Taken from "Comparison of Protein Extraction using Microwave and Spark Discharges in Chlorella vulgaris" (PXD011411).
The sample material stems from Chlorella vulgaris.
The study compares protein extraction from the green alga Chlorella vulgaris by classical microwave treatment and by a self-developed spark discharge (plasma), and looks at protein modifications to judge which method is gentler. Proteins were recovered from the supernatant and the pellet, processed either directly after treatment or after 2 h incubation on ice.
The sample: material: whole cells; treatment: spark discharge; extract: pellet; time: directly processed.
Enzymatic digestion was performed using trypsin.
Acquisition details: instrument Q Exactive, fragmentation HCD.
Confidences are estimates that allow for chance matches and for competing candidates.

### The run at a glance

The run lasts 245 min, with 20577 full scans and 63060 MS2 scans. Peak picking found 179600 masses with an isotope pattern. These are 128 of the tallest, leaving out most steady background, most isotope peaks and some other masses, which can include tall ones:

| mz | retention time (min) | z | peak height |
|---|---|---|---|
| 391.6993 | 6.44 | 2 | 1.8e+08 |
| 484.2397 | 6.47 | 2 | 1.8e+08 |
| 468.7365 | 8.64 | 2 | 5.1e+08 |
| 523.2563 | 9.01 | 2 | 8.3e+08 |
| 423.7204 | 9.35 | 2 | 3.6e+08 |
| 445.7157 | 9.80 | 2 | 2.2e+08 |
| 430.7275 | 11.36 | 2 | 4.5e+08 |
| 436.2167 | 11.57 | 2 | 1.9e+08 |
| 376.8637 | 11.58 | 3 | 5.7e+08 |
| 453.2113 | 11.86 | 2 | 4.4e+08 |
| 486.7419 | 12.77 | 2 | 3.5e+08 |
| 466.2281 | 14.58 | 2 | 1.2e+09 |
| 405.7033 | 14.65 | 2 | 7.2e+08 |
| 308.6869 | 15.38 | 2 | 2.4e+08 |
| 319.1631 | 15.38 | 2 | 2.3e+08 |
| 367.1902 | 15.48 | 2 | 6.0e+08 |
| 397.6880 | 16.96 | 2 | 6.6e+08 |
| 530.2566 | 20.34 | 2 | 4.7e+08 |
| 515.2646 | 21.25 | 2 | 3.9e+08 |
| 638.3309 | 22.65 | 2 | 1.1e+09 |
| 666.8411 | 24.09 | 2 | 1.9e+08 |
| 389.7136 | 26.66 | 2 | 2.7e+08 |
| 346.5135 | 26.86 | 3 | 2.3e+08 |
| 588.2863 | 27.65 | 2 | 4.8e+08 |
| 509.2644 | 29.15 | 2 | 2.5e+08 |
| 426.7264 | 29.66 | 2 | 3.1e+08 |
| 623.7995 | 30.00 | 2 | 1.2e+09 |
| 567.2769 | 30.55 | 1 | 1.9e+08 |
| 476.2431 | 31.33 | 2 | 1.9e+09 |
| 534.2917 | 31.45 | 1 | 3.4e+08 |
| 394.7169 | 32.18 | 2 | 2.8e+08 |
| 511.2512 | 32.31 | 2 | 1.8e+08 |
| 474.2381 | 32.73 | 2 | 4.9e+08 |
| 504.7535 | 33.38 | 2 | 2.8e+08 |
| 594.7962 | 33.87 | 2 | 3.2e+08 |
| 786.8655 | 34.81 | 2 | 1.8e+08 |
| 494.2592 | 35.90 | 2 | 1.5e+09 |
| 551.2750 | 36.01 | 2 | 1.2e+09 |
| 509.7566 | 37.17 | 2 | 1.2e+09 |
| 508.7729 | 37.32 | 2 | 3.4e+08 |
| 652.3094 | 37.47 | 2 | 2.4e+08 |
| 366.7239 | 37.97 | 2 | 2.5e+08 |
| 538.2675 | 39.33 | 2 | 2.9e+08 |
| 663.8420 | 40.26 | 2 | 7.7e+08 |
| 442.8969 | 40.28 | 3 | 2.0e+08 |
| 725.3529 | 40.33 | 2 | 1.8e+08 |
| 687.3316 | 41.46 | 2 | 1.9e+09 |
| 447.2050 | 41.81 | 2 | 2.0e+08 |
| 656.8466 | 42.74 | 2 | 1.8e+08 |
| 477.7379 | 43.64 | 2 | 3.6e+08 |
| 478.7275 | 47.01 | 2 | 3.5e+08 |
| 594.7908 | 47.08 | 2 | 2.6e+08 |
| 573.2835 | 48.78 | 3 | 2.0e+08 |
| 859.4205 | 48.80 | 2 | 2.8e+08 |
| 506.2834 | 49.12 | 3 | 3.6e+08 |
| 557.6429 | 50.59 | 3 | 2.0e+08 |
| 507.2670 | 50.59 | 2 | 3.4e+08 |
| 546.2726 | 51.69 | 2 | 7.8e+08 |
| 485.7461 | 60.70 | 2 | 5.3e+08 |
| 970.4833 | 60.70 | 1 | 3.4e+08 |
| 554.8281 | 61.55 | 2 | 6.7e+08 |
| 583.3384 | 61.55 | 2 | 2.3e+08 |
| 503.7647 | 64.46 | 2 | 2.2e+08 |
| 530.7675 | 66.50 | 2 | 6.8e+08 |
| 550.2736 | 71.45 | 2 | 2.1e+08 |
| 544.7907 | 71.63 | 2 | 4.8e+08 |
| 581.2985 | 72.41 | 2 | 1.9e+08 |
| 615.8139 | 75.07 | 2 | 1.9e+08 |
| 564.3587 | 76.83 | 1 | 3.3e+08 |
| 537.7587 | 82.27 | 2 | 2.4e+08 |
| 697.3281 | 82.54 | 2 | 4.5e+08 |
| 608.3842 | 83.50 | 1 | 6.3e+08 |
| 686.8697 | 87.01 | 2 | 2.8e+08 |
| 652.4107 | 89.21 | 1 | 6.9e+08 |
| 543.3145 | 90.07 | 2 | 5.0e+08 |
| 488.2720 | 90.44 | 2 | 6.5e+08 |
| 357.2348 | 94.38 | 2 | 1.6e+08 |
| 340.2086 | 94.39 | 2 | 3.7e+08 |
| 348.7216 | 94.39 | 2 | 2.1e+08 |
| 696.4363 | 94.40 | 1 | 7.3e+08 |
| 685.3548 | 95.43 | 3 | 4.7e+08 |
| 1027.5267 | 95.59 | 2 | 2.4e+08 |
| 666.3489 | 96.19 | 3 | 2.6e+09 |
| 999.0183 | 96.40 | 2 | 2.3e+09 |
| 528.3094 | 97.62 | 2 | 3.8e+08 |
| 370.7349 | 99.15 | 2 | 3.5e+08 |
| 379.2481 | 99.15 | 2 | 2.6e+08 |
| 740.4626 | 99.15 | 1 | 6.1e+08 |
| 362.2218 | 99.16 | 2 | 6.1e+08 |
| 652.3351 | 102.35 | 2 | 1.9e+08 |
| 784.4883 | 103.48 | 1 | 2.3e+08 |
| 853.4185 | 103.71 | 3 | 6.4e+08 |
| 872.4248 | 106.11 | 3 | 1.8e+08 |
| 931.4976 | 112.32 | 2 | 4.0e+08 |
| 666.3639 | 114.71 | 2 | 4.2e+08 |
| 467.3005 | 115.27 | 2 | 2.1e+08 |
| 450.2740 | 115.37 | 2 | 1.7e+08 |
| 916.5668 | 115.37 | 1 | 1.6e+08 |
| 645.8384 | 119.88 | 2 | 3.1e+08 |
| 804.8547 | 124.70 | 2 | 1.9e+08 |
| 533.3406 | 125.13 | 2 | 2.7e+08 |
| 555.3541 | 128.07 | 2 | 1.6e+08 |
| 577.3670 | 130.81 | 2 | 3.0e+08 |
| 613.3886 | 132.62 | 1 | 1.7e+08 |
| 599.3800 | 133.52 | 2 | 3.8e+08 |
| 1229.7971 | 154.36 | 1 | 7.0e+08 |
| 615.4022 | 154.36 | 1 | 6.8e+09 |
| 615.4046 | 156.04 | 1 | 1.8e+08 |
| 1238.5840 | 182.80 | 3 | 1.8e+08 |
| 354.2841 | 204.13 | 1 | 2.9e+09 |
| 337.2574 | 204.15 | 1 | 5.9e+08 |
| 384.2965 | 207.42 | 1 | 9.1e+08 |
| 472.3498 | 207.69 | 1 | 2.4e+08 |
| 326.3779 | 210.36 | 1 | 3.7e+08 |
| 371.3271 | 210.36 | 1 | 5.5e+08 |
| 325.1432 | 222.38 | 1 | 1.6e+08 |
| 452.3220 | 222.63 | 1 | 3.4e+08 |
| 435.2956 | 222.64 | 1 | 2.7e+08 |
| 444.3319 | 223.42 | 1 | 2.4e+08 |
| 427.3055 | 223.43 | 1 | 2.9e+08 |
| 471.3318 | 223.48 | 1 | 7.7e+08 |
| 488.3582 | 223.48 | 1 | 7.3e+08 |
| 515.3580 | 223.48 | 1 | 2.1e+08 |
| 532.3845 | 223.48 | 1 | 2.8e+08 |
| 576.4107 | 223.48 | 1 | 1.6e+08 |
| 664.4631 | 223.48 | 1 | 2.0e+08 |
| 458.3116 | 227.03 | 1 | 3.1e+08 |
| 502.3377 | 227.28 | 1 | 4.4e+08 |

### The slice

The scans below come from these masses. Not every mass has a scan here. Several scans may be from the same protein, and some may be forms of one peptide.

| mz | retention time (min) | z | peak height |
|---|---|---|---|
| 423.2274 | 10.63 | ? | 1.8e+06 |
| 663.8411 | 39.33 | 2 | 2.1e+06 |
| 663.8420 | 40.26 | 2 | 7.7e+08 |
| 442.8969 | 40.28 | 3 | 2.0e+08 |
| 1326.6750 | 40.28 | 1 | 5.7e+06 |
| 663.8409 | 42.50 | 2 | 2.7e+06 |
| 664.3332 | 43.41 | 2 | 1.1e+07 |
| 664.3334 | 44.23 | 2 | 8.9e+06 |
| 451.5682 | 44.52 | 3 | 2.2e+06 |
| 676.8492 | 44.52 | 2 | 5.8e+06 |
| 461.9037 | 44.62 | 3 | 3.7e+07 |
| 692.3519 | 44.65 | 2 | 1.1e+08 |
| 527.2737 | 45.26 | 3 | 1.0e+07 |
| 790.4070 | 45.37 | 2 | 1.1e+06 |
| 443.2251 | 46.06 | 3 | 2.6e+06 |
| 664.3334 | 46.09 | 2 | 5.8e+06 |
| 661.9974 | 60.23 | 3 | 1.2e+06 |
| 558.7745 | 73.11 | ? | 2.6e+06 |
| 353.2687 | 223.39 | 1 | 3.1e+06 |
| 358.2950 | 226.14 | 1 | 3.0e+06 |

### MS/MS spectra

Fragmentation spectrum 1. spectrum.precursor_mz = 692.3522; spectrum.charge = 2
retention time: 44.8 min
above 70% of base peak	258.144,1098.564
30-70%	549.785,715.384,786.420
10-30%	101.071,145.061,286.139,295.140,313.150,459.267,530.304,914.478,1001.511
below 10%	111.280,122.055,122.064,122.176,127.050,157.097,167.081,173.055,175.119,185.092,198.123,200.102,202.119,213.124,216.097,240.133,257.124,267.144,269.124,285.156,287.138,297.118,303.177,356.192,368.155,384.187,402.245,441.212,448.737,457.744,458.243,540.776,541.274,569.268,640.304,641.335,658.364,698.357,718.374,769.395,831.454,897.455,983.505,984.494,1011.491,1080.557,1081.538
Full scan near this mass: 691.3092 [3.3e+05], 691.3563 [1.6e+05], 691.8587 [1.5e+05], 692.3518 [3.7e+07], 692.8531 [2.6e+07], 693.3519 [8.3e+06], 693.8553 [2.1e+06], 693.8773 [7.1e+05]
Putative IDs: {"(cam)-DLPSQAGQAGVQR": 0.85}
Peaks accounted for:
| m/z | ion |
|---|---|
| 175.119 | y1 |
| 303.177 | y2 |
| 402.245 | y3 |
| 459.267 | y4 |
| 530.304 | y5 |
| 658.364 | y6 |
| 715.384 | y7 |
| 786.420 | y8 |
| 914.478 | y9 |
| 457.744 | y9^2 |
| 1001.511 | y10 |
| 1098.564 | y11 |
| 549.785 | y11^2 |
| 173.055 | b1 |
| 286.139 | b2 |
| 641.335 | y6-17 |
| 698.357 | y7-17 |
| 769.395 | y8-17 |
| 897.455 | y9-17 |
| 983.505 | y10-18 |
| 1080.557 | y11-18 |
| 540.776 | y11-18^2 |
| 541.274 | y11-17^2 |
| 145.061 | a1 |
| 258.144 | a2 |
| 157.097 | int GV |
| 167.081 | int PS-18 |
| 185.092 | int PS |
| 200.102 | int QA |
| 216.097 | int SQ |
| 257.124 | int QAG |
| 285.156 | int GVQ |
| 295.140 | int PSQ-18 |
| 313.150 | int PSQ |
| 356.192 | int QAGV |
| 384.187 | int PSQA |
| 441.212 | int PSQAG |
| 569.268 | int PSQAGQ |
| 101.071 | imm(Q) |
| 458.243 | y9^2+i |

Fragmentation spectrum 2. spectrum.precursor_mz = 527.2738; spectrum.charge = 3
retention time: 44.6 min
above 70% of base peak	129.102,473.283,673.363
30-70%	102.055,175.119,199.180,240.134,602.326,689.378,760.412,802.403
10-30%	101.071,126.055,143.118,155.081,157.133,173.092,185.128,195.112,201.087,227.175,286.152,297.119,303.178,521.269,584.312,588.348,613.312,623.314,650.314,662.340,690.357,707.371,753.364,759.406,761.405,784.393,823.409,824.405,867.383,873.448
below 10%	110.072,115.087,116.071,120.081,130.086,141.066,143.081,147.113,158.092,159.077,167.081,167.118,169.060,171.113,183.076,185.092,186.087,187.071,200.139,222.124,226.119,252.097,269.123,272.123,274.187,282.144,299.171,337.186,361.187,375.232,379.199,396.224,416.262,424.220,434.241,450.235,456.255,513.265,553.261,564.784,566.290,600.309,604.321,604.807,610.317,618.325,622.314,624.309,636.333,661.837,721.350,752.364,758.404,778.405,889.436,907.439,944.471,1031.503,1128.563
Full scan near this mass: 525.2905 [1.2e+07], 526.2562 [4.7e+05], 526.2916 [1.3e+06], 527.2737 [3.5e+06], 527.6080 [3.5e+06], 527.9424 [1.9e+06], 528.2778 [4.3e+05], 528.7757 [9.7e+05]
Putative IDs: {"EKPPPSAAEAEGLQR": 0.99}
Peaks accounted for:
| m/z | ion |
|---|---|
| 175.119 | y1 |
| 303.178 | y2 |
| 416.262 | y3 |
| 473.283 | y4 |
| 602.326 | y5 |
| 673.363 | y6 |
| 337.186 | y6^2 |
| 802.403 | y7 |
| 873.448 | y8 |
| 944.471 | y9 |
| 1031.503 | y10 |
| 1128.563 | y11 |
| 564.784 | y11^2 |
| 613.312 | y12^2 |
| 661.837 | y13^2 |
| 636.333 | b6 |
| 707.371 | b7 |
| 778.405 | b8 |
| 158.092 | y1-17 |
| 286.152 | y2-17 |
| 456.255 | y4-17 |
| 584.312 | y5-18 |
| 784.393 | y7-18 |
| 240.134 | b2-18 |
| 434.241 | b4-18 |
| 618.325 | b6-18 |
| 889.436 | b9-18 |
| 102.055 | a1 |
| 521.269 | parent-18^3 |
| 115.087 | int AA-28 |
| 141.066 | int SA-18 |
| 143.081 | int AA |
| 143.118 | int GL-28 |
| 159.077 | int SA |
| 167.081 | int PS-18 |
| 167.118 | int PP-28 |
| 169.060 | int EG-18 |
| 171.113 | int GL |
| 173.092 | int AE-28 |
| 183.076 | int AE-18 |
| 185.092 | int PS |
| 187.071 | int EG |
| 195.112 | int PP |
| 201.087 | int AE |
| 272.123 | int AAE |
| 282.144 | int PPS |
| 299.171 | int GLQ |
| 379.199 | int PPPS |
| 424.220 | int PPSAA |
| 450.235 | int PPPSA |
| 553.261 | int PPSAAE |
| 101.071 | imm(Q) |
| 662.340 | y13^2+i |

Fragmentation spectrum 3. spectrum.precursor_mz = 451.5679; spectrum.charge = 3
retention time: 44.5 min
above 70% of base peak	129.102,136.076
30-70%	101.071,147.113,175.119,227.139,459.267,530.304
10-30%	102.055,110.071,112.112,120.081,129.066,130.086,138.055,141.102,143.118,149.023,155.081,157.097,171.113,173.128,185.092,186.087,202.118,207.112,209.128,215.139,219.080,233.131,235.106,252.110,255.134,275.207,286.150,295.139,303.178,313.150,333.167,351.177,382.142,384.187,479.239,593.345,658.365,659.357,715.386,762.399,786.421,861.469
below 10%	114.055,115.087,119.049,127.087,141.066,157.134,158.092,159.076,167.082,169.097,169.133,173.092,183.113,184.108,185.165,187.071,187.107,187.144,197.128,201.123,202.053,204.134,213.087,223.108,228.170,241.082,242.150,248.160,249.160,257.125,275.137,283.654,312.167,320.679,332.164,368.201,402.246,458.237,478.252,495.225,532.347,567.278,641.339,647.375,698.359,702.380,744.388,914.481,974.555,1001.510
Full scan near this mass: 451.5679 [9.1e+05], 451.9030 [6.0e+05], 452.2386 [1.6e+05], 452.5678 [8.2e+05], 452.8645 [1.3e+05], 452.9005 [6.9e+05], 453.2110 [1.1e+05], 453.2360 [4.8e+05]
Against scan 1, the neutral mass is about 31.01 Da lighter. Shared peaks include scan 1's y3, y4, y5, y6, y7, y8, y9 and y10. Moved by the same mass: scan 1's b2 to 255.134.
Putative IDs: {"(+26)-DLPSQAGQAGVQR": 0.80}
Peaks accounted for:
| m/z | ion |
|---|---|
| 175.119 | y1 |
| 303.178 | y2 |
| 402.246 | y3 |
| 459.267 | y4 |
| 530.304 | y5 |
| 658.365 | y6 |
| 715.386 | y7 |
| 786.421 | y8 |
| 914.481 | y9 |
| 1001.510 | y10 |
| 255.134 | b2 |
| 567.278 | b5 |
| 158.092 | y1-17 |
| 286.150 | y2-17 |
| 641.339 | y6-17 |
| 698.359 | y7-17 |
| 114.055 | a1 |
| 227.139 | a2 |
| 257.125 | int QAG |
| 295.139 | int PSQ-18 |
| 313.150 | int PSQ |
| 384.187 | int PSQA |
| 101.071 | imm(Q) |

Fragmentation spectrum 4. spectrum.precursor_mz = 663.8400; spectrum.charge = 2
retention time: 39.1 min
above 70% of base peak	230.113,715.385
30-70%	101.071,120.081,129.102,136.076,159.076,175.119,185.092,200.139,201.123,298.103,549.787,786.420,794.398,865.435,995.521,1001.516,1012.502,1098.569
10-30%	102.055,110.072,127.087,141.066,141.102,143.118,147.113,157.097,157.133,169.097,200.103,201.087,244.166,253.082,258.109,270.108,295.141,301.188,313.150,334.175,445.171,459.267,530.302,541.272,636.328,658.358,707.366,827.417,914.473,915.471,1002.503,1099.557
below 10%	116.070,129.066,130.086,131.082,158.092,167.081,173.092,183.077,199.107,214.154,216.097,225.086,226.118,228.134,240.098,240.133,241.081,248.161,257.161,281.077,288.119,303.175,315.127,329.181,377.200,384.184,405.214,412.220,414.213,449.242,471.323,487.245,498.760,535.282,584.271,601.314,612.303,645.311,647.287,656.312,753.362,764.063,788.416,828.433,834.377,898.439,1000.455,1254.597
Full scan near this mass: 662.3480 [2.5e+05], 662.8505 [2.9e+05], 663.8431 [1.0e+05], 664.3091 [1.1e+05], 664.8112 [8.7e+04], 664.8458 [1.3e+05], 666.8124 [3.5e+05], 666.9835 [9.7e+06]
Against scan 1, this peptide measures about 57.02 Da lighter. Shared peaks include that scan's y5, y6, y7, y8, y9, y10, y11 and y11^2.
Putative IDs: {"DLPSQAGQAGVQR": 0.99}
Peaks accounted for:
| m/z | ion |
|---|---|
| 175.119 | y1 |
| 303.175 | y2 |
| 459.267 | y4 |
| 530.302 | y5 |
| 658.358 | y6 |
| 715.385 | y7 |
| 786.420 | y8 |
| 914.473 | y9 |
| 1001.516 | y10 |
| 1098.569 | y11 |
| 549.787 | y11^2 |
| 541.272 | b5 |
| 612.303 | b6 |
| 158.092 | y1-17 |
| 201.123 | a2 |
| 228.134 | int AGV |
| 295.141 | int PSQ-18 |
| 313.150 | int PSQ |
| 101.071 | imm(Q) |

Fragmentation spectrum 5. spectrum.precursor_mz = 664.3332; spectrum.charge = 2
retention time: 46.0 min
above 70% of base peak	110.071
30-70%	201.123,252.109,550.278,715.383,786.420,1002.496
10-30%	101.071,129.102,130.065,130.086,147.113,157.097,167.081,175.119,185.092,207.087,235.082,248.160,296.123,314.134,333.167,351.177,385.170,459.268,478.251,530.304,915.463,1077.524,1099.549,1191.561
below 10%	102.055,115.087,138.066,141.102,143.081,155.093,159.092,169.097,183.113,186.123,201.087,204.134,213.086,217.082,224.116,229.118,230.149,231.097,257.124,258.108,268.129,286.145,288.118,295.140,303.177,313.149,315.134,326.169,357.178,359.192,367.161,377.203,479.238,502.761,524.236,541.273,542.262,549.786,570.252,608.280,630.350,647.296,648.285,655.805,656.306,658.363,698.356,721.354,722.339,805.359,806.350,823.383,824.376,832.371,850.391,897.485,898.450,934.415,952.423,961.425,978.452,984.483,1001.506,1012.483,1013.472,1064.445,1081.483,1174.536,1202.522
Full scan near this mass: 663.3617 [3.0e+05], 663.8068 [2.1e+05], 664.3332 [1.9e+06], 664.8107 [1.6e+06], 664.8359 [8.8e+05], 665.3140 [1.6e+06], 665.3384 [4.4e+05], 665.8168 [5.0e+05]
Compared with scan 4, the neutral mass is about 0.99 Da heavier. The peaks in common include that scan's y1, y2, y4, y5, y6, y7 and y8. Moved by the same mass, divided by the ion's charge: scan 4's y9 to 915.463, y10 to 1002.496, y11 to 1099.549, y11^2 to 550.278.
Putative IDs: {"DLPSQ(deam)AGQAGVQR": 0.99}
Peaks accounted for:
| m/z | ion |
|---|---|
| 175.119 | y1 |
| 303.177 | y2 |
| 459.268 | y4 |
| 530.304 | y5 |
| 658.363 | y6 |
| 715.383 | y7 |
| 786.420 | y8 |
| 915.463 | y9 |
| 1002.496 | y10 |
| 1099.549 | y11 |
| 550.278 | y11^2 |
| 229.118 | b2 |
| 326.169 | b3 |
| 698.356 | y7-17 |
| 984.483 | y10-18 |
| 541.273 | y11-18^2 |
| 524.236 | b5-18 |
| 201.123 | a2 |
| 257.124 | int AGQ |
| 258.108 | int Q(deam)AG |
| 288.118 | int SQ(deam)A |
| 296.123 | int PSQ(deam)-18 |
| 314.134 | int PSQ(deam) |
| 385.170 | int PSQ(deam)A |
| 570.252 | int PSQ(deam)AGQ |
| 101.071 | imm(Q) |

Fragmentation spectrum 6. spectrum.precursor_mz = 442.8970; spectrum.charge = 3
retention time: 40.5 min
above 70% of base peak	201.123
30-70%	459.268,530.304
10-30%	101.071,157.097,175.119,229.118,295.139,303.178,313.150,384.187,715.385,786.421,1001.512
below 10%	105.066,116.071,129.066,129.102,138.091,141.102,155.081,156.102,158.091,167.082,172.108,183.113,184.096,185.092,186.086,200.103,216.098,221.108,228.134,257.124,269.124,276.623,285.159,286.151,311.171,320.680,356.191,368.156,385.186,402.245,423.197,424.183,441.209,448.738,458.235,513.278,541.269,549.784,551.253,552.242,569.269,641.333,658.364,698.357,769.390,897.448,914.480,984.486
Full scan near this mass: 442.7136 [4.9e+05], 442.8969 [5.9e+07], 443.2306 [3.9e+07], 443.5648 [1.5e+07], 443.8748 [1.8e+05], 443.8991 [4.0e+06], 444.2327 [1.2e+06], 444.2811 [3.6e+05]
The same neutral mass as scan 4, at another charge. Recurring here: scan 4's y4, y5, y6, y7, y8, y9, y10 and y11^2.
Putative IDs: {"DLPSQAGQAGVQR": 0.99}
Peaks accounted for:
| m/z | ion |
|---|---|
| 175.119 | y1 |
| 303.178 | y2 |
| 402.245 | y3 |
| 459.268 | y4 |
| 530.304 | y5 |
| 658.364 | y6 |
| 715.385 | y7 |
| 786.421 | y8 |
| 914.480 | y9 |
| 1001.512 | y10 |
| 549.784 | y11^2 |
| 229.118 | b2 |
| 158.091 | y1-17 |
| 286.151 | y2-17 |
| 513.278 | y5-17 |
| 641.333 | y6-17 |
| 698.357 | y7-17 |
| 769.390 | y8-17 |
| 897.448 | y9-17 |
| 984.486 | y10-17 |
| 201.123 | a2 |
| 129.066 | int AG |
| 129.102 | int GV-28 |
| 157.097 | int GV |
| 167.082 | int PS-18 |
| 172.108 | int QA-28 |
| 185.092 | int PS |
| 186.086 | int GQ |
| 200.103 | int QA |
| 216.098 | int SQ |
| 228.134 | int VQ |
| 257.124 | int QAG |
| 295.139 | int PSQ-18 |
| 313.150 | int PSQ |
| 356.191 | int QAGV |
| 384.187 | int PSQA |
| 385.186 | int QAGQ |
| 441.209 | int PSQAG |
| 569.269 | int PSQAGQ |
| 101.071 | imm(Q) |

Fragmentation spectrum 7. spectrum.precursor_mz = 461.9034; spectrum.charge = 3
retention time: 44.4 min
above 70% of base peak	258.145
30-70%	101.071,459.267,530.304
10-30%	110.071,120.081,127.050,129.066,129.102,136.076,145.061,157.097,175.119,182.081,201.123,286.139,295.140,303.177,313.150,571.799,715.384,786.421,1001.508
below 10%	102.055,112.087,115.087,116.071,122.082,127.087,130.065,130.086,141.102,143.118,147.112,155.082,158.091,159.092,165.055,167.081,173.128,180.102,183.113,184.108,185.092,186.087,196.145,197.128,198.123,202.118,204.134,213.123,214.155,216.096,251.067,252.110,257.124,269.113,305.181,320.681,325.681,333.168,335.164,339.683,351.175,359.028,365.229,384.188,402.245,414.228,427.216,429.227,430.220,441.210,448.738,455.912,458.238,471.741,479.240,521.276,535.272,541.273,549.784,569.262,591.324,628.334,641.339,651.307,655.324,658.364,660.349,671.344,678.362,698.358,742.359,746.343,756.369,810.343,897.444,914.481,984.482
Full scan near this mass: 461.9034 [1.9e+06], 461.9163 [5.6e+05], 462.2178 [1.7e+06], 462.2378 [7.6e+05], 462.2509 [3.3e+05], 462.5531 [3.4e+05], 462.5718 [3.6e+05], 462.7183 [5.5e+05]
The same neutral mass as scan 1, at another charge and at about the same time. Shared peaks include that scan's y4, y5, y6, y7, y8, y9, y10 and y11^2.
Putative IDs: {"(cam)-DLPSQAGQAGVQR": 0.55, "D(cam)LPSQAGQAGVQR": 0.15}
The doubt is over which residue is modified.
Peaks accounted for (top candidate):
| m/z | ion |
|---|---|
| 175.119 | y1 |
| 303.177 | y2 |
| 402.245 | y3 |
| 459.267 | y4 |
| 530.304 | y5 |
| 658.364 | y6 |
| 715.384 | y7 |
| 786.421 | y8 |
| 914.481 | y9 |
| 1001.508 | y10 |
| 549.784 | y11^2 |
| 286.139 | b2 |
| 158.091 | y1-17 |
| 641.339 | y6-17 |
| 698.358 | y7-17 |
| 984.482 | y10-17 |
| 541.273 | y11-17^2 |
| 651.307 | b6-18 |
| 145.061 | a1 |
| 258.145 | a2 |
| 257.124 | int QAG |
| 295.140 | int PSQ-18 |
| 313.150 | int PSQ |
| 384.188 | int PSQA |
| 441.210 | int PSQAG |
| 101.071 | imm(Q) |
| 112.087 | imm(R-17) |

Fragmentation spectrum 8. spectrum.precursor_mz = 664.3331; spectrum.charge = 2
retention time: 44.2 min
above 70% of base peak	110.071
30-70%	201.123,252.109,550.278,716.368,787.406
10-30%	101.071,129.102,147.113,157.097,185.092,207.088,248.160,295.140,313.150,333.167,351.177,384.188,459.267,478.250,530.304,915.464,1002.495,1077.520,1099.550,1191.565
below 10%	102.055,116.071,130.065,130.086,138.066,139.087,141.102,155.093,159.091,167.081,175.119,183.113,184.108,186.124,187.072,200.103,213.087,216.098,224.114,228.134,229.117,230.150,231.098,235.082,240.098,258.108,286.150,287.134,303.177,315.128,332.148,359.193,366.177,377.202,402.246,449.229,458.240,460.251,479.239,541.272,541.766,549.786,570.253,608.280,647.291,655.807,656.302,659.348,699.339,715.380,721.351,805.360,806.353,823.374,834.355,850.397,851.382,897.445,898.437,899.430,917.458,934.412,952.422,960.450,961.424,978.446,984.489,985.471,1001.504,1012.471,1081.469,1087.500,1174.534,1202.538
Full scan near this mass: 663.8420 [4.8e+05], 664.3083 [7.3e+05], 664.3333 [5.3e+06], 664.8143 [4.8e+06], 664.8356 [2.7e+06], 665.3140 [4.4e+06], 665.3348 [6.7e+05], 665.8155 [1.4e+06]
The same precursor as scan 5, but 2 min earlier. A modification may sit on another residue here, which would move the fragments between the two sites. Recurring here: scan 5's y1, y2, y4, y5, y9, y10, y11 and y11^2.
Putative IDs: {"DLPSQAGQ(deam)AGVQR": 0.99}
Peaks accounted for:
| m/z | ion |
|---|---|
| 175.119 | y1 |
| 303.177 | y2 |
| 402.246 | y3 |
| 459.267 | y4 |
| 530.304 | y5 |
| 659.348 | y6 |
| 716.368 | y7 |
| 787.406 | y8 |
| 915.464 | y9 |
| 458.240 | y9^2 |
| 1002.495 | y10 |
| 1099.550 | y11 |
| 550.278 | y11^2 |
| 229.117 | b2 |
| 286.150 | y2-17 |
| 699.339 | y7-17 |
| 898.437 | y9-17 |
| 984.489 | y10-18 |
| 985.471 | y10-17 |
| 541.766 | y11-17^2 |
| 851.382 | b9-18 |
| 201.123 | a2 |
| 228.134 | int AGV |
| 258.108 | int AGQ(deam) |
| 287.134 | int SQA |
| 295.140 | int PSQ-18 |
| 313.150 | int PSQ |
| 315.128 | int GQ(deam)AG |
| 384.188 | int PSQA |
| 570.253 | int PSQAGQ(deam) |
| 101.071 | imm(Q) |

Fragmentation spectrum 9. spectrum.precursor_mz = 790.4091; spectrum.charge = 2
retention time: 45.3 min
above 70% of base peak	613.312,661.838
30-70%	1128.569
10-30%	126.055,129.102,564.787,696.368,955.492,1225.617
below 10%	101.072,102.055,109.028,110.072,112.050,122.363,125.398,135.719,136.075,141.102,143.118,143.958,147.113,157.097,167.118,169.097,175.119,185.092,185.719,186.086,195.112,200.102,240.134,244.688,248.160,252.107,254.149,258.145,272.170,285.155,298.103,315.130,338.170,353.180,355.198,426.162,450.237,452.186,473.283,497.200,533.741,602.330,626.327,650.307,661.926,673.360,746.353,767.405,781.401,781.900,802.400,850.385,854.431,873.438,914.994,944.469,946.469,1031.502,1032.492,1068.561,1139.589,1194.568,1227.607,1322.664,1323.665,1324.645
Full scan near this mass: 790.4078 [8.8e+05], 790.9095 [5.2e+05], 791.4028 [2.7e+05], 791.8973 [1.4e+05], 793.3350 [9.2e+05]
The same neutral mass as scan 2, at another charge. Shared peaks include scan 2's y7, y8, y9, y10, y11, y11^2, y12^2 and y13^2.
Putative IDs: {"EKPPPSAAEAEGLQR": 0.99}
Peaks accounted for:
| m/z | ion |
|---|---|
| 175.119 | y1 |
| 473.283 | y4 |
| 602.330 | y5 |
| 673.360 | y6 |
| 802.400 | y7 |
| 873.438 | y8 |
| 944.469 | y9 |
| 1031.502 | y10 |
| 1128.569 | y11 |
| 564.787 | y11^2 |
| 1225.617 | y12 |
| 613.312 | y12^2 |
| 1322.664 | y13 |
| 661.838 | y13^2 |
| 258.145 | b2 |
| 355.198 | b3 |
| 240.134 | b2-18 |
| 338.170 | b3-17 |
| 102.055 | a1 |
| 781.401 | parent-18^2 |
| 781.900 | parent-17^2 |
| 157.097 | int PS-28 |
| 167.118 | int PP-28 |
| 185.092 | int PS |
| 195.112 | int PP |
| 353.180 | int PPSA |
| 450.237 | int PPPSA |
| 101.072 | imm(Q) |
| 1323.665 | y13+i |

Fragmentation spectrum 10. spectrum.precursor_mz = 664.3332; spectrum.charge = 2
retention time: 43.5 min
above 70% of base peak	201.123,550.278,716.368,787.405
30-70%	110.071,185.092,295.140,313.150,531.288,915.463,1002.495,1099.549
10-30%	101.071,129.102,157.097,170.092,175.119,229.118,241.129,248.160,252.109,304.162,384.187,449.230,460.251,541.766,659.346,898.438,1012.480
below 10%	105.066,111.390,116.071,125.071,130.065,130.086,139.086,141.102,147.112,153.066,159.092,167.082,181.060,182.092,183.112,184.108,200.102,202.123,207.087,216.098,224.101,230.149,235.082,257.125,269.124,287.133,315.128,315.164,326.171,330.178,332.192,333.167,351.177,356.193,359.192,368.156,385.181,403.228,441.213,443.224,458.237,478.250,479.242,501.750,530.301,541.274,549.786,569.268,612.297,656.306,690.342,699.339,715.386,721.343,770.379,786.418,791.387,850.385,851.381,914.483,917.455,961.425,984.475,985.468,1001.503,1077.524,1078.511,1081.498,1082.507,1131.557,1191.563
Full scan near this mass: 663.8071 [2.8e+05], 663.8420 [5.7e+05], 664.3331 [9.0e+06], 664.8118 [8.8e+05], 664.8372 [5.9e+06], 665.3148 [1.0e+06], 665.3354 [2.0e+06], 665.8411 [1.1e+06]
Same precursor as scan 5, but 3 min earlier. A modification may sit on another residue here, which would move the fragments between the two sites. Shared peaks include scan 5's b2, b3, y1, y9, y10, y11 and y11^2.
Putative IDs: {"DLPSQAGQAGVQ(deam)R": 0.99}
Peaks accounted for:
| m/z | ion |
|---|---|
| 175.119 | y1 |
| 304.162 | y2 |
| 403.228 | y3 |
| 460.251 | y4 |
| 531.288 | y5 |
| 659.346 | y6 |
| 330.178 | y6^2 |
| 716.368 | y7 |
| 787.405 | y8 |
| 915.463 | y9 |
| 458.237 | y9^2 |
| 1002.495 | y10 |
| 501.750 | y10^2 |
| 1099.549 | y11 |
| 550.278 | y11^2 |
| 229.118 | b2 |
| 326.171 | b3 |
| 612.297 | b6 |
| 287.133 | y2-17 |
| 443.224 | y4-17 |
| 699.339 | y7-17 |
| 770.379 | y8-17 |
| 898.438 | y9-17 |
| 985.468 | y10-17 |
| 541.274 | y11-18^2 |
| 541.766 | y11-17^2 |
| 851.381 | b9-17 |
| 201.123 | a2 |
| 129.102 | int GV-28 |
| 157.097 | int GV |
| 167.082 | int PS-18 |
| 185.092 | int PS |
| 200.102 | int QA |
| 216.098 | int SQ |
| 257.125 | int QAG |
| 295.140 | int PSQ-18 |
| 313.150 | int PSQ |
| 356.193 | int QAGV |
| 384.187 | int PSQA |
| 385.181 | int QAGQ |
| 569.268 | int PSQAGQ |
| 101.071 | imm(Q) |

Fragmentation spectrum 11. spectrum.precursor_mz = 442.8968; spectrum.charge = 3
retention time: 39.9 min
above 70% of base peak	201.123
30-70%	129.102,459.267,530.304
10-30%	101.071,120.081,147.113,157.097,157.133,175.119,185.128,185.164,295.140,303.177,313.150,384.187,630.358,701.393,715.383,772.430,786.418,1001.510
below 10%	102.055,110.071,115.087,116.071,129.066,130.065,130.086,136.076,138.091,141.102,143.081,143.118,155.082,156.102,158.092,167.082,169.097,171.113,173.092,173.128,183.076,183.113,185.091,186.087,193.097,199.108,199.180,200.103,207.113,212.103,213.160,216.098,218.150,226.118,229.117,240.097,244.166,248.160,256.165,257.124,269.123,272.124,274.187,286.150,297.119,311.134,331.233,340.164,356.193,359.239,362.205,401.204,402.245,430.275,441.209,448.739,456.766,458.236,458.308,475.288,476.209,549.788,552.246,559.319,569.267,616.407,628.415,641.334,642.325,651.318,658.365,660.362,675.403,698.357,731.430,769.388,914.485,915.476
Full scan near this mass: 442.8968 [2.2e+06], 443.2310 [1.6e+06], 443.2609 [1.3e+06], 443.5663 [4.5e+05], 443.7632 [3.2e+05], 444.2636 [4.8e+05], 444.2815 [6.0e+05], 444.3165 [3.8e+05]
The same precursor as scan 6. The peaks in common include scan 6's y4, y5, y6, y7, y8, y9, y10 and y11^2.
Putative IDs: {"DLPSQAGQAGVQR": 0.99}
Peaks accounted for:
| m/z | ion |
|---|---|
| 175.119 | y1 |
| 303.177 | y2 |
| 402.245 | y3 |
| 459.267 | y4 |
| 530.304 | y5 |
| 658.365 | y6 |
| 715.383 | y7 |
| 786.418 | y8 |
| 914.485 | y9 |
| 1001.510 | y10 |
| 549.788 | y11^2 |
| 229.117 | b2 |
| 158.092 | y1-17 |
| 286.150 | y2-17 |
| 641.334 | y6-17 |
| 698.357 | y7-17 |
| 769.388 | y8-17 |
| 201.123 | a2 |
| 257.124 | int QAG |
| 295.140 | int PSQ-18 |
| 313.150 | int PSQ |
| 356.193 | int QAGV |
| 384.187 | int PSQA |
| 441.209 | int PSQAG |
| 569.267 | int PSQAGQ |
| 101.071 | imm(Q) |

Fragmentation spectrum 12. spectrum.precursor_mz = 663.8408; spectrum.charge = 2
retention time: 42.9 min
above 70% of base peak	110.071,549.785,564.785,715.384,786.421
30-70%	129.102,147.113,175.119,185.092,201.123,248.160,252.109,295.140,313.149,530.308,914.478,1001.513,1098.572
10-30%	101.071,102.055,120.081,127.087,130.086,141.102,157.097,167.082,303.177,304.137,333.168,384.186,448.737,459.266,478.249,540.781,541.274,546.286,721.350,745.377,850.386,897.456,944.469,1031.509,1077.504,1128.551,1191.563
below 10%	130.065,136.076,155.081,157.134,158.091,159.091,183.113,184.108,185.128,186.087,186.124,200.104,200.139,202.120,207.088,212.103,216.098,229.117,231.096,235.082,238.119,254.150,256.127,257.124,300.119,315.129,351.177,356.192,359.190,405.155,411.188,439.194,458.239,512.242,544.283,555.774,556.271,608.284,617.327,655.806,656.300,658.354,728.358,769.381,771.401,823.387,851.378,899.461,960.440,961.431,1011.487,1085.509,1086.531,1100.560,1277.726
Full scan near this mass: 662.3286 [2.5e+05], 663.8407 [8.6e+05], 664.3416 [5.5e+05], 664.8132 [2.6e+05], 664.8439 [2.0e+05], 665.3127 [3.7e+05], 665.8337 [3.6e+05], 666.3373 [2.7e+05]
The same neutral mass as scan 11, at another charge, but 3 min later. The peaks in common include scan 11's y4, y5, y6, y7, y8, y9, y10 and y11^2.
Putative IDs: {"DLPSQAGQAGVQR": 0.99}
Peaks accounted for:
| m/z | ion |
|---|---|
| 175.119 | y1 |
| 303.177 | y2 |
| 459.266 | y4 |
| 530.308 | y5 |
| 658.354 | y6 |
| 715.384 | y7 |
| 786.421 | y8 |
| 914.478 | y9 |
| 1001.513 | y10 |
| 1098.572 | y11 |
| 549.785 | y11^2 |
| 229.117 | b2 |
| 158.091 | y1-17 |
| 897.456 | y9-17 |
| 540.781 | y11-18^2 |
| 541.274 | y11-17^2 |
| 851.378 | b9-17 |
| 201.123 | a2 |
| 257.124 | int QAG |
| 295.140 | int PSQ-18 |
| 313.149 | int PSQ |
| 356.192 | int QAGV |
| 384.186 | int PSQA |
| 101.071 | imm(Q) |
Probably mixed in: HNVQEGWTETK, 2+, precursor 664.81. Ions: y1 147.113, y2 248.160, b2 252.109, b3 351.177, y4 478.249, y6 721.350, y10 1191.563

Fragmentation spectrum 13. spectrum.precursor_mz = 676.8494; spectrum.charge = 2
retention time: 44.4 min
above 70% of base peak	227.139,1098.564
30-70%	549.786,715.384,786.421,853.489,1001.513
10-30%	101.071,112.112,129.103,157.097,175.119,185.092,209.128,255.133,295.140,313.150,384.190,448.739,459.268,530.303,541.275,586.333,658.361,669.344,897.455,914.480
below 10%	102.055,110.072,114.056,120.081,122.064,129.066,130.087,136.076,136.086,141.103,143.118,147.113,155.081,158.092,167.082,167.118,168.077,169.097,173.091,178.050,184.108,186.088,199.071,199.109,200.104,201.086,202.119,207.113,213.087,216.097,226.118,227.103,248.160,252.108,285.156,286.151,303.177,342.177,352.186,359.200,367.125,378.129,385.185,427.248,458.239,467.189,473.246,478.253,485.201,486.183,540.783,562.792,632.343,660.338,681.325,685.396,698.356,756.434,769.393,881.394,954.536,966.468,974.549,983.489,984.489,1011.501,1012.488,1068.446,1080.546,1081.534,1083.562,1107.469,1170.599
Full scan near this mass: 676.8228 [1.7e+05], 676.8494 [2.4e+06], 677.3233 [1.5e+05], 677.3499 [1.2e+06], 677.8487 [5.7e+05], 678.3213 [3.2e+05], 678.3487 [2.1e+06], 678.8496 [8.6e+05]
Compared with scan 6, this peptide measures about 26.02 Da heavier. Recurring here: scan 6's y4, y5, y6, y7, y8, y9, y10 and y11^2. Shifted by that mass: scan 6's b2 to 255.133.
Putative IDs: {"(+26)-DLPSQAGQAGVQR": 0.85}
Peaks accounted for:
| m/z | ion |
|---|---|
| 175.119 | y1 |
| 303.177 | y2 |
| 459.268 | y4 |
| 530.303 | y5 |
| 658.361 | y6 |
| 715.384 | y7 |
| 786.421 | y8 |
| 914.480 | y9 |
| 1001.513 | y10 |
| 1098.564 | y11 |
| 549.786 | y11^2 |
| 255.133 | b2 |
| 352.186 | b3 |
| 158.092 | y1-17 |
| 286.151 | y2-17 |
| 698.356 | y7-17 |
| 769.393 | y8-17 |
| 897.455 | y9-17 |
| 984.489 | y10-17 |
| 1080.546 | y11-18 |
| 1081.534 | y11-17 |
| 540.783 | y11-18^2 |
| 541.275 | y11-17^2 |
| 114.056 | a1 |
| 227.139 | a2 |
| 129.066 | int AG |
| 129.103 | int GV-28 |
| 157.097 | int GV |
| 167.082 | int PS-18 |
| 185.092 | int PS |
| 186.088 | int GQ |
| 200.104 | int QA |
| 216.097 | int SQ |
| 285.156 | int GVQ |
| 295.140 | int PSQ-18 |
| 313.150 | int PSQ |
| 384.190 | int PSQA |
| 385.185 | int QAGQ |
| 101.071 | imm(Q) |

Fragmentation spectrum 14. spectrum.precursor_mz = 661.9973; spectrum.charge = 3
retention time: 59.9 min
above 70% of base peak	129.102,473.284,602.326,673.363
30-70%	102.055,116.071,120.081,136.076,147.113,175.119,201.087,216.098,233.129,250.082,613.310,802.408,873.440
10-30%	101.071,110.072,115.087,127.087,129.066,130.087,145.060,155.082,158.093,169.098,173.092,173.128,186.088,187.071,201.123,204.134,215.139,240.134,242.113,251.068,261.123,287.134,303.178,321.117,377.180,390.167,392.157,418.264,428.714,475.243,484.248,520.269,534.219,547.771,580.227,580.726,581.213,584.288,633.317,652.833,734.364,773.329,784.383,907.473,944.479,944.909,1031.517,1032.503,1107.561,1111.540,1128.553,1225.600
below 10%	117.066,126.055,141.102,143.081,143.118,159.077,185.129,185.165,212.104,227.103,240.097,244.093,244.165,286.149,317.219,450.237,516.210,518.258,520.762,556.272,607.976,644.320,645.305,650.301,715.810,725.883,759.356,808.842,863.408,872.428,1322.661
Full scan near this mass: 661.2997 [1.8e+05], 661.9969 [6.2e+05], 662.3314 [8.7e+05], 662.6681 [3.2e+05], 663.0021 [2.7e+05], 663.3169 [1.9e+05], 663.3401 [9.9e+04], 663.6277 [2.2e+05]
Against scan 9, this peptide measures about 404.17 Da heavier. Recurring here: scan 9's y7, y8, y9, y10, y11, y12, y12^2 and y13. Moved by the same mass: that scan's b3 to 759.356 (b7 here).
Putative IDs: {"SGPYEKPPPSAAEAEGLQR": 0.99}
Peaks accounted for:
| m/z | ion |
|---|---|
| 175.119 | y1 |
| 303.178 | y2 |
| 473.284 | y4 |
| 602.326 | y5 |
| 673.363 | y6 |
| 802.408 | y7 |
| 873.440 | y8 |
| 944.479 | y9 |
| 1031.517 | y10 |
| 1128.553 | y11 |
| 1225.600 | y12 |
| 613.310 | y12^2 |
| 1322.661 | y13 |
| 725.883 | y14^2 |
| 145.060 | b2 |
| 242.113 | b3 |
| 534.219 | b5 |
| 759.356 | b7 |
| 428.714 | b8^2 |
| 520.762 | b10^2 |
| 1111.540 | b11 |
| 556.272 | b11^2 |
| 158.093 | y1-17 |
| 286.149 | y2-17 |
| 784.383 | y7-18 |
| 652.833 | y13-18^2 |
| 516.210 | b5-18 |
| 117.066 | a2 |
| 115.087 | int AA-28 |
| 127.087 | int GP-28 |
| 143.081 | int AA |
| 155.082 | int GP |
| 159.077 | int SA |
| 173.092 | int AE-28 |
| 187.071 | int EG |
| 201.087 | int AE |
| 233.129 | int PY-28 |
| 261.123 | int PY |
| 390.167 | int PYE |
| 450.237 | int PPPSA |
| 518.258 | int PYEK |
| 101.071 | imm(Q) |
| 102.055 | imm(E) |
| 136.076 | imm(Y) |

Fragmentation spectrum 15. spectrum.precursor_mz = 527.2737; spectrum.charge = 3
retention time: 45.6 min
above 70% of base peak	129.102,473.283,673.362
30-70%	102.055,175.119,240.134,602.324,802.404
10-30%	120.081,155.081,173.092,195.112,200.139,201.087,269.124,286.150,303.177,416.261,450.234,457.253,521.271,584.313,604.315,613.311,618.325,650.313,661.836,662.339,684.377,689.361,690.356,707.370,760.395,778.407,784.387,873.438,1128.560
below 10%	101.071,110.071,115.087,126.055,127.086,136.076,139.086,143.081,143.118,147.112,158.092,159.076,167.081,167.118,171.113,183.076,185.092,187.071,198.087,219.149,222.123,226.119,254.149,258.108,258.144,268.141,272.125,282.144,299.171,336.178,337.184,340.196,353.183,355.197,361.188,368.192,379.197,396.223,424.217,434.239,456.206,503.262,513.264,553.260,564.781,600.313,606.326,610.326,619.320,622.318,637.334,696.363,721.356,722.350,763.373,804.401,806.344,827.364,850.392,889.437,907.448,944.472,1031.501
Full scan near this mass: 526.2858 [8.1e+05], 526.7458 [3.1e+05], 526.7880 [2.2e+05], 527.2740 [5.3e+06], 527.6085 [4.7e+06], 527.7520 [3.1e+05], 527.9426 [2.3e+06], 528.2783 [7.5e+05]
Same precursor as scan 2. Shared peaks include scan 2's y7, y8, y9, y10, y11, y11^2, y12^2 and y13^2.
Putative IDs: {"EKPPPSAAEAEGLQR": 0.99}
Peaks accounted for:
| m/z | ion |
|---|---|
| 175.119 | y1 |
| 303.177 | y2 |
| 416.261 | y3 |
| 473.283 | y4 |
| 602.324 | y5 |
| 673.362 | y6 |
| 337.184 | y6^2 |
| 802.404 | y7 |
| 873.438 | y8 |
| 944.472 | y9 |
| 1031.501 | y10 |
| 1128.560 | y11 |
| 564.781 | y11^2 |
| 613.311 | y12^2 |
| 661.836 | y13^2 |
| 258.144 | b2 |
| 355.197 | b3 |
| 707.370 | b7 |
| 778.407 | b8 |
| 907.448 | b9 |
| 158.092 | y1-17 |
| 286.150 | y2-17 |
| 584.313 | y5-18 |
| 784.387 | y7-18 |
| 240.134 | b2-18 |
| 434.239 | b4-18 |
| 618.325 | b6-18 |
| 689.361 | b7-18 |
| 760.395 | b8-18 |
| 889.437 | b9-18 |
| 102.055 | a1 |
| 521.271 | parent-18^3 |
| 115.087 | int AA-28 |
| 143.081 | int AA |
| 143.118 | int GL-28 |
| 159.076 | int SA |
| 167.081 | int PS-18 |
| 167.118 | int PP-28 |
| 171.113 | int GL |
| 173.092 | int AE-28 |
| 183.076 | int AE-18 |
| 185.092 | int PS |
| 187.071 | int EG |
| 195.112 | int PP |
| 201.087 | int AE |
| 258.108 | int AEG |
| 272.125 | int AAE |
| 282.144 | int PPS |
| 299.171 | int GLQ |
| 353.183 | int PPSA |
| 379.197 | int PPPS |
| 424.217 | int PPSAA |
| 450.234 | int PPPSA |
| 456.206 | int PSAAE |
| 553.260 | int PPSAAE |
| 101.071 | imm(Q) |
| 662.339 | y13^2+i |

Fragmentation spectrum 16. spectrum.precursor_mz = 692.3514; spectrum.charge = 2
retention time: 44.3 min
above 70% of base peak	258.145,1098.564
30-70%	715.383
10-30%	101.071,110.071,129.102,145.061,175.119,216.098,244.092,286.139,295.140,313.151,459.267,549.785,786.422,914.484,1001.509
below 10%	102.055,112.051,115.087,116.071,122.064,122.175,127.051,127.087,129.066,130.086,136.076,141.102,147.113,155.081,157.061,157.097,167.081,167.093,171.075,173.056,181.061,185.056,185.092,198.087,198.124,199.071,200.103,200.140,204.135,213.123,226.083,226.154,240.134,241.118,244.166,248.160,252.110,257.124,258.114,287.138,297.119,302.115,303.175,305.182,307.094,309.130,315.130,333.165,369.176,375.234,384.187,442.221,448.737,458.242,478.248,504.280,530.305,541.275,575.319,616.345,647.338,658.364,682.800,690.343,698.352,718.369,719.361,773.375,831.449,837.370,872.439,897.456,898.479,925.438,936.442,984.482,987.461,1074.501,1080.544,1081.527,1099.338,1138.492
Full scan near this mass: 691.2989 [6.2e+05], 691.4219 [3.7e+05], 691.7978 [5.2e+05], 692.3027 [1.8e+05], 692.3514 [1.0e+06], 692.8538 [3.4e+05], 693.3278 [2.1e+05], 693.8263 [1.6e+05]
Same precursor as scan 1. The peaks in common include scan 1's y5, y6, y7, y8, y9, y10, y11 and y11^2.
Putative IDs: {"(cam)-DLPSQAGQAGVQR": 0.75, "D(cam)LPSQAGQAGVQR": 0.10}
The doubt is over which residue is modified.
Peaks accounted for (top candidate):
| m/z | ion |
|---|---|
| 175.119 | y1 |
| 303.175 | y2 |
| 459.267 | y4 |
| 530.305 | y5 |
| 658.364 | y6 |
| 715.383 | y7 |
| 786.422 | y8 |
| 914.484 | y9 |
| 1001.509 | y10 |
| 1098.564 | y11 |
| 549.785 | y11^2 |
| 173.056 | b1 |
| 286.139 | b2 |
| 925.438 | b9 |
| 1081.527 | b11 |
| 698.352 | y7-17 |
| 897.456 | y9-17 |
| 984.482 | y10-17 |
| 1080.544 | y11-18 |
| 541.275 | y11-17^2 |
| 837.370 | b8-17 |
| 145.061 | a1 |
| 258.145 | a2 |
| 129.066 | int AG |
| 129.102 | int GV-28 |
| 157.097 | int GV |
| 167.081 | int PS-18 |
| 185.092 | int PS |
| 198.087 | int SQ-18 |
| 200.103 | int QA |
| 216.098 | int SQ |
| 257.124 | int QAG |
| 295.140 | int PSQ-18 |
| 313.151 | int PSQ |
| 384.187 | int PSQA |
| 101.071 | imm(Q) |

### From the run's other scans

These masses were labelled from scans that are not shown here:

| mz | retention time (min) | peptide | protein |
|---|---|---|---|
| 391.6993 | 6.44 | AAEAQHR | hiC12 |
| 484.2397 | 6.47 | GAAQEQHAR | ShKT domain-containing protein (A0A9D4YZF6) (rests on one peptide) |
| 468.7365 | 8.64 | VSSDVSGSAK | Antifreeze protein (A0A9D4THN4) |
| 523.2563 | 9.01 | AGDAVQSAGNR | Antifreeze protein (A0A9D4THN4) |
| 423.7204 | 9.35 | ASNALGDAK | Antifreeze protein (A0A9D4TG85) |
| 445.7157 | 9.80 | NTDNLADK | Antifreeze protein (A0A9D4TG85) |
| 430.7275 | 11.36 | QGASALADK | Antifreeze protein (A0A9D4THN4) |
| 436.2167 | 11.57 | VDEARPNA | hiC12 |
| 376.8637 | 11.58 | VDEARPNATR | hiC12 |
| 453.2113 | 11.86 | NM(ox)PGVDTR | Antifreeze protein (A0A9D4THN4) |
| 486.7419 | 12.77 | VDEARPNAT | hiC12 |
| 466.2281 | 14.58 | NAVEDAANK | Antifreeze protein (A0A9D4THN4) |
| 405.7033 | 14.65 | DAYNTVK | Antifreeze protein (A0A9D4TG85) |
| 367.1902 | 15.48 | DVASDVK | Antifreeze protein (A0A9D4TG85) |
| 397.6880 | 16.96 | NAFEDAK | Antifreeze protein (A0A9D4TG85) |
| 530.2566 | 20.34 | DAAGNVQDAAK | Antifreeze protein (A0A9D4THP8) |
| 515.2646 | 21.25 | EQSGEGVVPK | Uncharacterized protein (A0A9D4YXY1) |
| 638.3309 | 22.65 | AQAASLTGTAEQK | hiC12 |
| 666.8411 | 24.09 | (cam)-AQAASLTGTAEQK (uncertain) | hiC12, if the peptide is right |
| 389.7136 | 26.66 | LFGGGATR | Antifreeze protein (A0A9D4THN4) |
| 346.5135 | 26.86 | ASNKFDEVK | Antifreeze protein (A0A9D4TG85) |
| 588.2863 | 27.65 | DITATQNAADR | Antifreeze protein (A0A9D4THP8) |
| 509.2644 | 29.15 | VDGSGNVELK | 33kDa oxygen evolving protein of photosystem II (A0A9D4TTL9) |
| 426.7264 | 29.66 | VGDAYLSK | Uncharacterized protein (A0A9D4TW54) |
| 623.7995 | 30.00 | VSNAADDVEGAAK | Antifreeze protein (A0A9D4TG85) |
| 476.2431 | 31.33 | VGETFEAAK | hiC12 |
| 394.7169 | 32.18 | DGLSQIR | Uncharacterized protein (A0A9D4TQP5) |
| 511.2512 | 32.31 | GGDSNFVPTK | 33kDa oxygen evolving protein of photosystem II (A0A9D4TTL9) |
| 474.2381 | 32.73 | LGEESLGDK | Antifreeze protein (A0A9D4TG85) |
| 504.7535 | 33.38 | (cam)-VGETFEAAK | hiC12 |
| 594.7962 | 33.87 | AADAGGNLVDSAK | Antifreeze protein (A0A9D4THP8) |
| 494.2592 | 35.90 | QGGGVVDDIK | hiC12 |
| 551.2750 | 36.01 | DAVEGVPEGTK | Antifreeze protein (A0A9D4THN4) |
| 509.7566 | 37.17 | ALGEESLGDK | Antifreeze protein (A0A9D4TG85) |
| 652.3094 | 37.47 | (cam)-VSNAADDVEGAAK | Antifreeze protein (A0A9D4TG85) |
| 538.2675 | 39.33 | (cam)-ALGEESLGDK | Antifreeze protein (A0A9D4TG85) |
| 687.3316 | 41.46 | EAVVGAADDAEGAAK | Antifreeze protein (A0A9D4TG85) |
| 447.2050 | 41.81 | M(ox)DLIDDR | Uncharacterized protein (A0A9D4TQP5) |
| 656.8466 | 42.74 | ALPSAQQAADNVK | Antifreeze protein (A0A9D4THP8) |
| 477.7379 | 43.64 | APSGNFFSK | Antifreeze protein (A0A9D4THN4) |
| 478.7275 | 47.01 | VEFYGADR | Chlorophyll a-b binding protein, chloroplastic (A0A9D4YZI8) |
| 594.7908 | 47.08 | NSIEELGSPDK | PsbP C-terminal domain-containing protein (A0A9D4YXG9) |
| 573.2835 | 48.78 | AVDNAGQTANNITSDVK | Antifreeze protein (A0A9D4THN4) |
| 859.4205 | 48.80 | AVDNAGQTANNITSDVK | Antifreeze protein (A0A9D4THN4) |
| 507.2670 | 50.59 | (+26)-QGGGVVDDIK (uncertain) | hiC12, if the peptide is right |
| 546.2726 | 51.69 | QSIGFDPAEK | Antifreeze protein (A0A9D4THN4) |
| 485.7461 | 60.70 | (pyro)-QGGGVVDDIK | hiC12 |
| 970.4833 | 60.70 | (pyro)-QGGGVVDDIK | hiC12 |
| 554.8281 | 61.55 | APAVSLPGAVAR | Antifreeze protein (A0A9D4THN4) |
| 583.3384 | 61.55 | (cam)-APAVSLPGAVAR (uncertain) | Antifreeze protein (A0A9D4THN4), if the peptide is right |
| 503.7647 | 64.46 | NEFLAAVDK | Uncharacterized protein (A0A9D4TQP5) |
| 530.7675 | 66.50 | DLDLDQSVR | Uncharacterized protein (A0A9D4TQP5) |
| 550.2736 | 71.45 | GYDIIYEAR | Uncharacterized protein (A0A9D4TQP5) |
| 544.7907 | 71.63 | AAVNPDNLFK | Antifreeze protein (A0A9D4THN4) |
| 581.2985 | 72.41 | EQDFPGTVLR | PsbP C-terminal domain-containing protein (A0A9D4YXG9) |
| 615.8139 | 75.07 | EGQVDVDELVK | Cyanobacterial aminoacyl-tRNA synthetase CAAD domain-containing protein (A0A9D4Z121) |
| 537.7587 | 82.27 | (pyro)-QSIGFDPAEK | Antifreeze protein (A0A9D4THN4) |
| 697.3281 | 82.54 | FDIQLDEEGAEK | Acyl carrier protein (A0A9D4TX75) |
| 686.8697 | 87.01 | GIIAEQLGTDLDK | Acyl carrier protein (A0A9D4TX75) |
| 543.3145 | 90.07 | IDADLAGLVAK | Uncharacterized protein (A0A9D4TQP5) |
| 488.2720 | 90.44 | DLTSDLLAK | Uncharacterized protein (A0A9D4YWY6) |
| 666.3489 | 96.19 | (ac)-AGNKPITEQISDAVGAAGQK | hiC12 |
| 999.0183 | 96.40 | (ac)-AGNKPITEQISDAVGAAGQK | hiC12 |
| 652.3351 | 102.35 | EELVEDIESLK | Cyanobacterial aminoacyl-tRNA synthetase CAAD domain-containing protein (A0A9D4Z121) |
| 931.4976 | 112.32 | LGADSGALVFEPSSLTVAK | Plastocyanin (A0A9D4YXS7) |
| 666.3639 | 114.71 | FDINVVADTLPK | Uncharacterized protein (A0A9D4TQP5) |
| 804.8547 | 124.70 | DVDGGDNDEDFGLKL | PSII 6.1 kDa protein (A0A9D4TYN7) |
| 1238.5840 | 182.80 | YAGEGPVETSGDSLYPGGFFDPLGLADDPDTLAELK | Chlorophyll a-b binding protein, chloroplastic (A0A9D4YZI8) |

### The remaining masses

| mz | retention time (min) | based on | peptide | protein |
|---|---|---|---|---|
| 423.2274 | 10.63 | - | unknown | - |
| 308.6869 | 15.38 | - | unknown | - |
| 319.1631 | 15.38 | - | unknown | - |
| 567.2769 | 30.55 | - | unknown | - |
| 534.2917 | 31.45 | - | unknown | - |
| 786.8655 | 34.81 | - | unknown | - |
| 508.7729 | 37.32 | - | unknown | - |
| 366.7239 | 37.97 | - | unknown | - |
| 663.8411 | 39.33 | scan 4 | DLPSQAGQAGVQR | Uncharacterized protein (A0A9D4YXY1) |
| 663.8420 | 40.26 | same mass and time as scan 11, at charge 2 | DLPSQAGQAGVQR | Uncharacterized protein (A0A9D4YXY1) |
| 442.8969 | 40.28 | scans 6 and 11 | DLPSQAGQAGVQR | Uncharacterized protein (A0A9D4YXY1) |
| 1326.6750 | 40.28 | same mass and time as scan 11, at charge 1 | DLPSQAGQAGVQR | Uncharacterized protein (A0A9D4YXY1) |
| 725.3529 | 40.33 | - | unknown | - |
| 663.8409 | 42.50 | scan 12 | DLPSQAGQAGVQR | Uncharacterized protein (A0A9D4YXY1) |
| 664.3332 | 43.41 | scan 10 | DLPSQAGQAGVQ(deam)R | Uncharacterized protein (A0A9D4YXY1) |
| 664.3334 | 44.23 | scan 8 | DLPSQAGQ(deam)AGVQR | Uncharacterized protein (A0A9D4YXY1) |
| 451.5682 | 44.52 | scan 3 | (+26)-DLPSQAGQAGVQR (uncertain) | Uncharacterized protein (A0A9D4YXY1), if the peptide is right |
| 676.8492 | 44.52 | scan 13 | (+26)-DLPSQAGQAGVQR | Uncharacterized protein (A0A9D4YXY1) |
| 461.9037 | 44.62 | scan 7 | (cam)-DLPSQAGQAGVQR (uncertain) | Uncharacterized protein (A0A9D4YXY1), if the peptide is right |
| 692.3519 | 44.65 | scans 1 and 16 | (cam)-DLPSQAGQAGVQR | Uncharacterized protein (A0A9D4YXY1) |
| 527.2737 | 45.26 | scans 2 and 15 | EKPPPSAAEAEGLQR | Uncharacterized protein (A0A9D4YXY1) |
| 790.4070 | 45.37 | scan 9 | EKPPPSAAEAEGLQR | Uncharacterized protein (A0A9D4YXY1) |
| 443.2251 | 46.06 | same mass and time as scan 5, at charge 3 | DLPSQ(deam)AGQAGVQR | Uncharacterized protein (A0A9D4YXY1) |
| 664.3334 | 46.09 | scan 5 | DLPSQ(deam)AGQAGVQR | Uncharacterized protein (A0A9D4YXY1) |
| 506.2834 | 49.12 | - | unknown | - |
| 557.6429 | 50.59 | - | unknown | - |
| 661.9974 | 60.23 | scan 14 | SGPYEKPPPSAAEAEGLQR | Uncharacterized protein (A0A9D4YXY1) |
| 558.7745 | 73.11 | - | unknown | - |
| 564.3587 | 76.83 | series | probably an ethoxylated polymer, one of a series 44.026 Da apart in neutral mass | - |
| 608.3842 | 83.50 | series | probably an ethoxylated polymer, one of a series 44.026 Da apart in neutral mass | - |
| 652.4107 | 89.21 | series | probably an ethoxylated polymer, one of a series 44.026 Da apart in neutral mass | - |
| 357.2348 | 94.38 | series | probably an ethoxylated polymer, one of a series 44.026 Da apart in neutral mass | - |
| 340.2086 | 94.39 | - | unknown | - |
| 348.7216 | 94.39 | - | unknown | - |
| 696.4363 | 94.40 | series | probably an ethoxylated polymer, one of a series 44.026 Da apart in neutral mass | - |
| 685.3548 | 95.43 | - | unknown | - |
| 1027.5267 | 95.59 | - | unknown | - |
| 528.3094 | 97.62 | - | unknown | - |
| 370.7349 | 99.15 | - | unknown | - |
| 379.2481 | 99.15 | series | probably an ethoxylated polymer, one of a series 44.026 Da apart in neutral mass | - |
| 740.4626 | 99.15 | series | probably an ethoxylated polymer, one of a series 44.026 Da apart in neutral mass | - |
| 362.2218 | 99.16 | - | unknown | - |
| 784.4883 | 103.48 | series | probably an ethoxylated polymer, one of a series 44.026 Da apart in neutral mass | - |
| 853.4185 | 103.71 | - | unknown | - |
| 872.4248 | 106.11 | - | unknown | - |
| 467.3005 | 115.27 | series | probably an ethoxylated polymer, one of a series 44.026 Da apart in neutral mass | - |
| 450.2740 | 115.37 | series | probably an ethoxylated polymer, one of a series 44.026 Da apart in neutral mass | - |
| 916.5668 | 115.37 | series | probably an ethoxylated polymer, one of a series 44.026 Da apart in neutral mass | - |
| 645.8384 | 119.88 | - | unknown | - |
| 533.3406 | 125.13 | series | probably an ethoxylated polymer, one of a series 44.026 Da apart in neutral mass | - |
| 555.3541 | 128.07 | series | probably an ethoxylated polymer, one of a series 44.026 Da apart in neutral mass | - |
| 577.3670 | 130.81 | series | probably an ethoxylated polymer, one of a series 44.026 Da apart in neutral mass | - |
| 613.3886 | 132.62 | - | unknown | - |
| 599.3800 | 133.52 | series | probably an ethoxylated polymer, one of a series 44.026 Da apart in neutral mass | - |
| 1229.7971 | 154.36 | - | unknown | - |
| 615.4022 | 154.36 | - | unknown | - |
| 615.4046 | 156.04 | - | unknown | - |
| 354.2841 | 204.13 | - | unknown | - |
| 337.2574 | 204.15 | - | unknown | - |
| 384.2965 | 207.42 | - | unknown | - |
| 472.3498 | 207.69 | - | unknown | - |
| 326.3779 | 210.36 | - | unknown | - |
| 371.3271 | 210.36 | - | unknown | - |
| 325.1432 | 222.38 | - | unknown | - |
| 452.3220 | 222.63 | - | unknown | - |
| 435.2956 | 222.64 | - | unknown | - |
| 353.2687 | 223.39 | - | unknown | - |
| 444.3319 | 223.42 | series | probably an ethoxylated polymer, one of a series 44.026 Da apart in neutral mass | - |
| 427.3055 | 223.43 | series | probably an ethoxylated polymer, one of a series 44.026 Da apart in neutral mass | - |
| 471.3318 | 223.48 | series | probably an ethoxylated polymer, one of a series 44.026 Da apart in neutral mass | - |
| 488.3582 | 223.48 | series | probably an ethoxylated polymer, one of a series 44.026 Da apart in neutral mass | - |
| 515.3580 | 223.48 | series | probably an ethoxylated polymer, one of a series 44.026 Da apart in neutral mass | - |
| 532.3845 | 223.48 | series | probably an ethoxylated polymer, one of a series 44.026 Da apart in neutral mass | - |
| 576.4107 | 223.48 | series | probably an ethoxylated polymer, one of a series 44.026 Da apart in neutral mass | - |
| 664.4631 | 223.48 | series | probably an ethoxylated polymer, one of a series 44.026 Da apart in neutral mass | - |
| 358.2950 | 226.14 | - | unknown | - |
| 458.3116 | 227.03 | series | probably an ethoxylated polymer, one of a series 44.026 Da apart in neutral mass | - |
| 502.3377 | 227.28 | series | probably an ethoxylated polymer, one of a series 44.026 Da apart in neutral mass | - |

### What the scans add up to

- Scans 1, 2, 4, 5, 6, 8, 9, 10, 11, 12, 13, 14, 15 and 16: 3 peptides of Uncharacterized protein (D9Q98_003956, A0A9D4YXY1). These scans cover residues 45-63 and 72-84 of its 138 residues. Scans 3 and 7 may belong here too.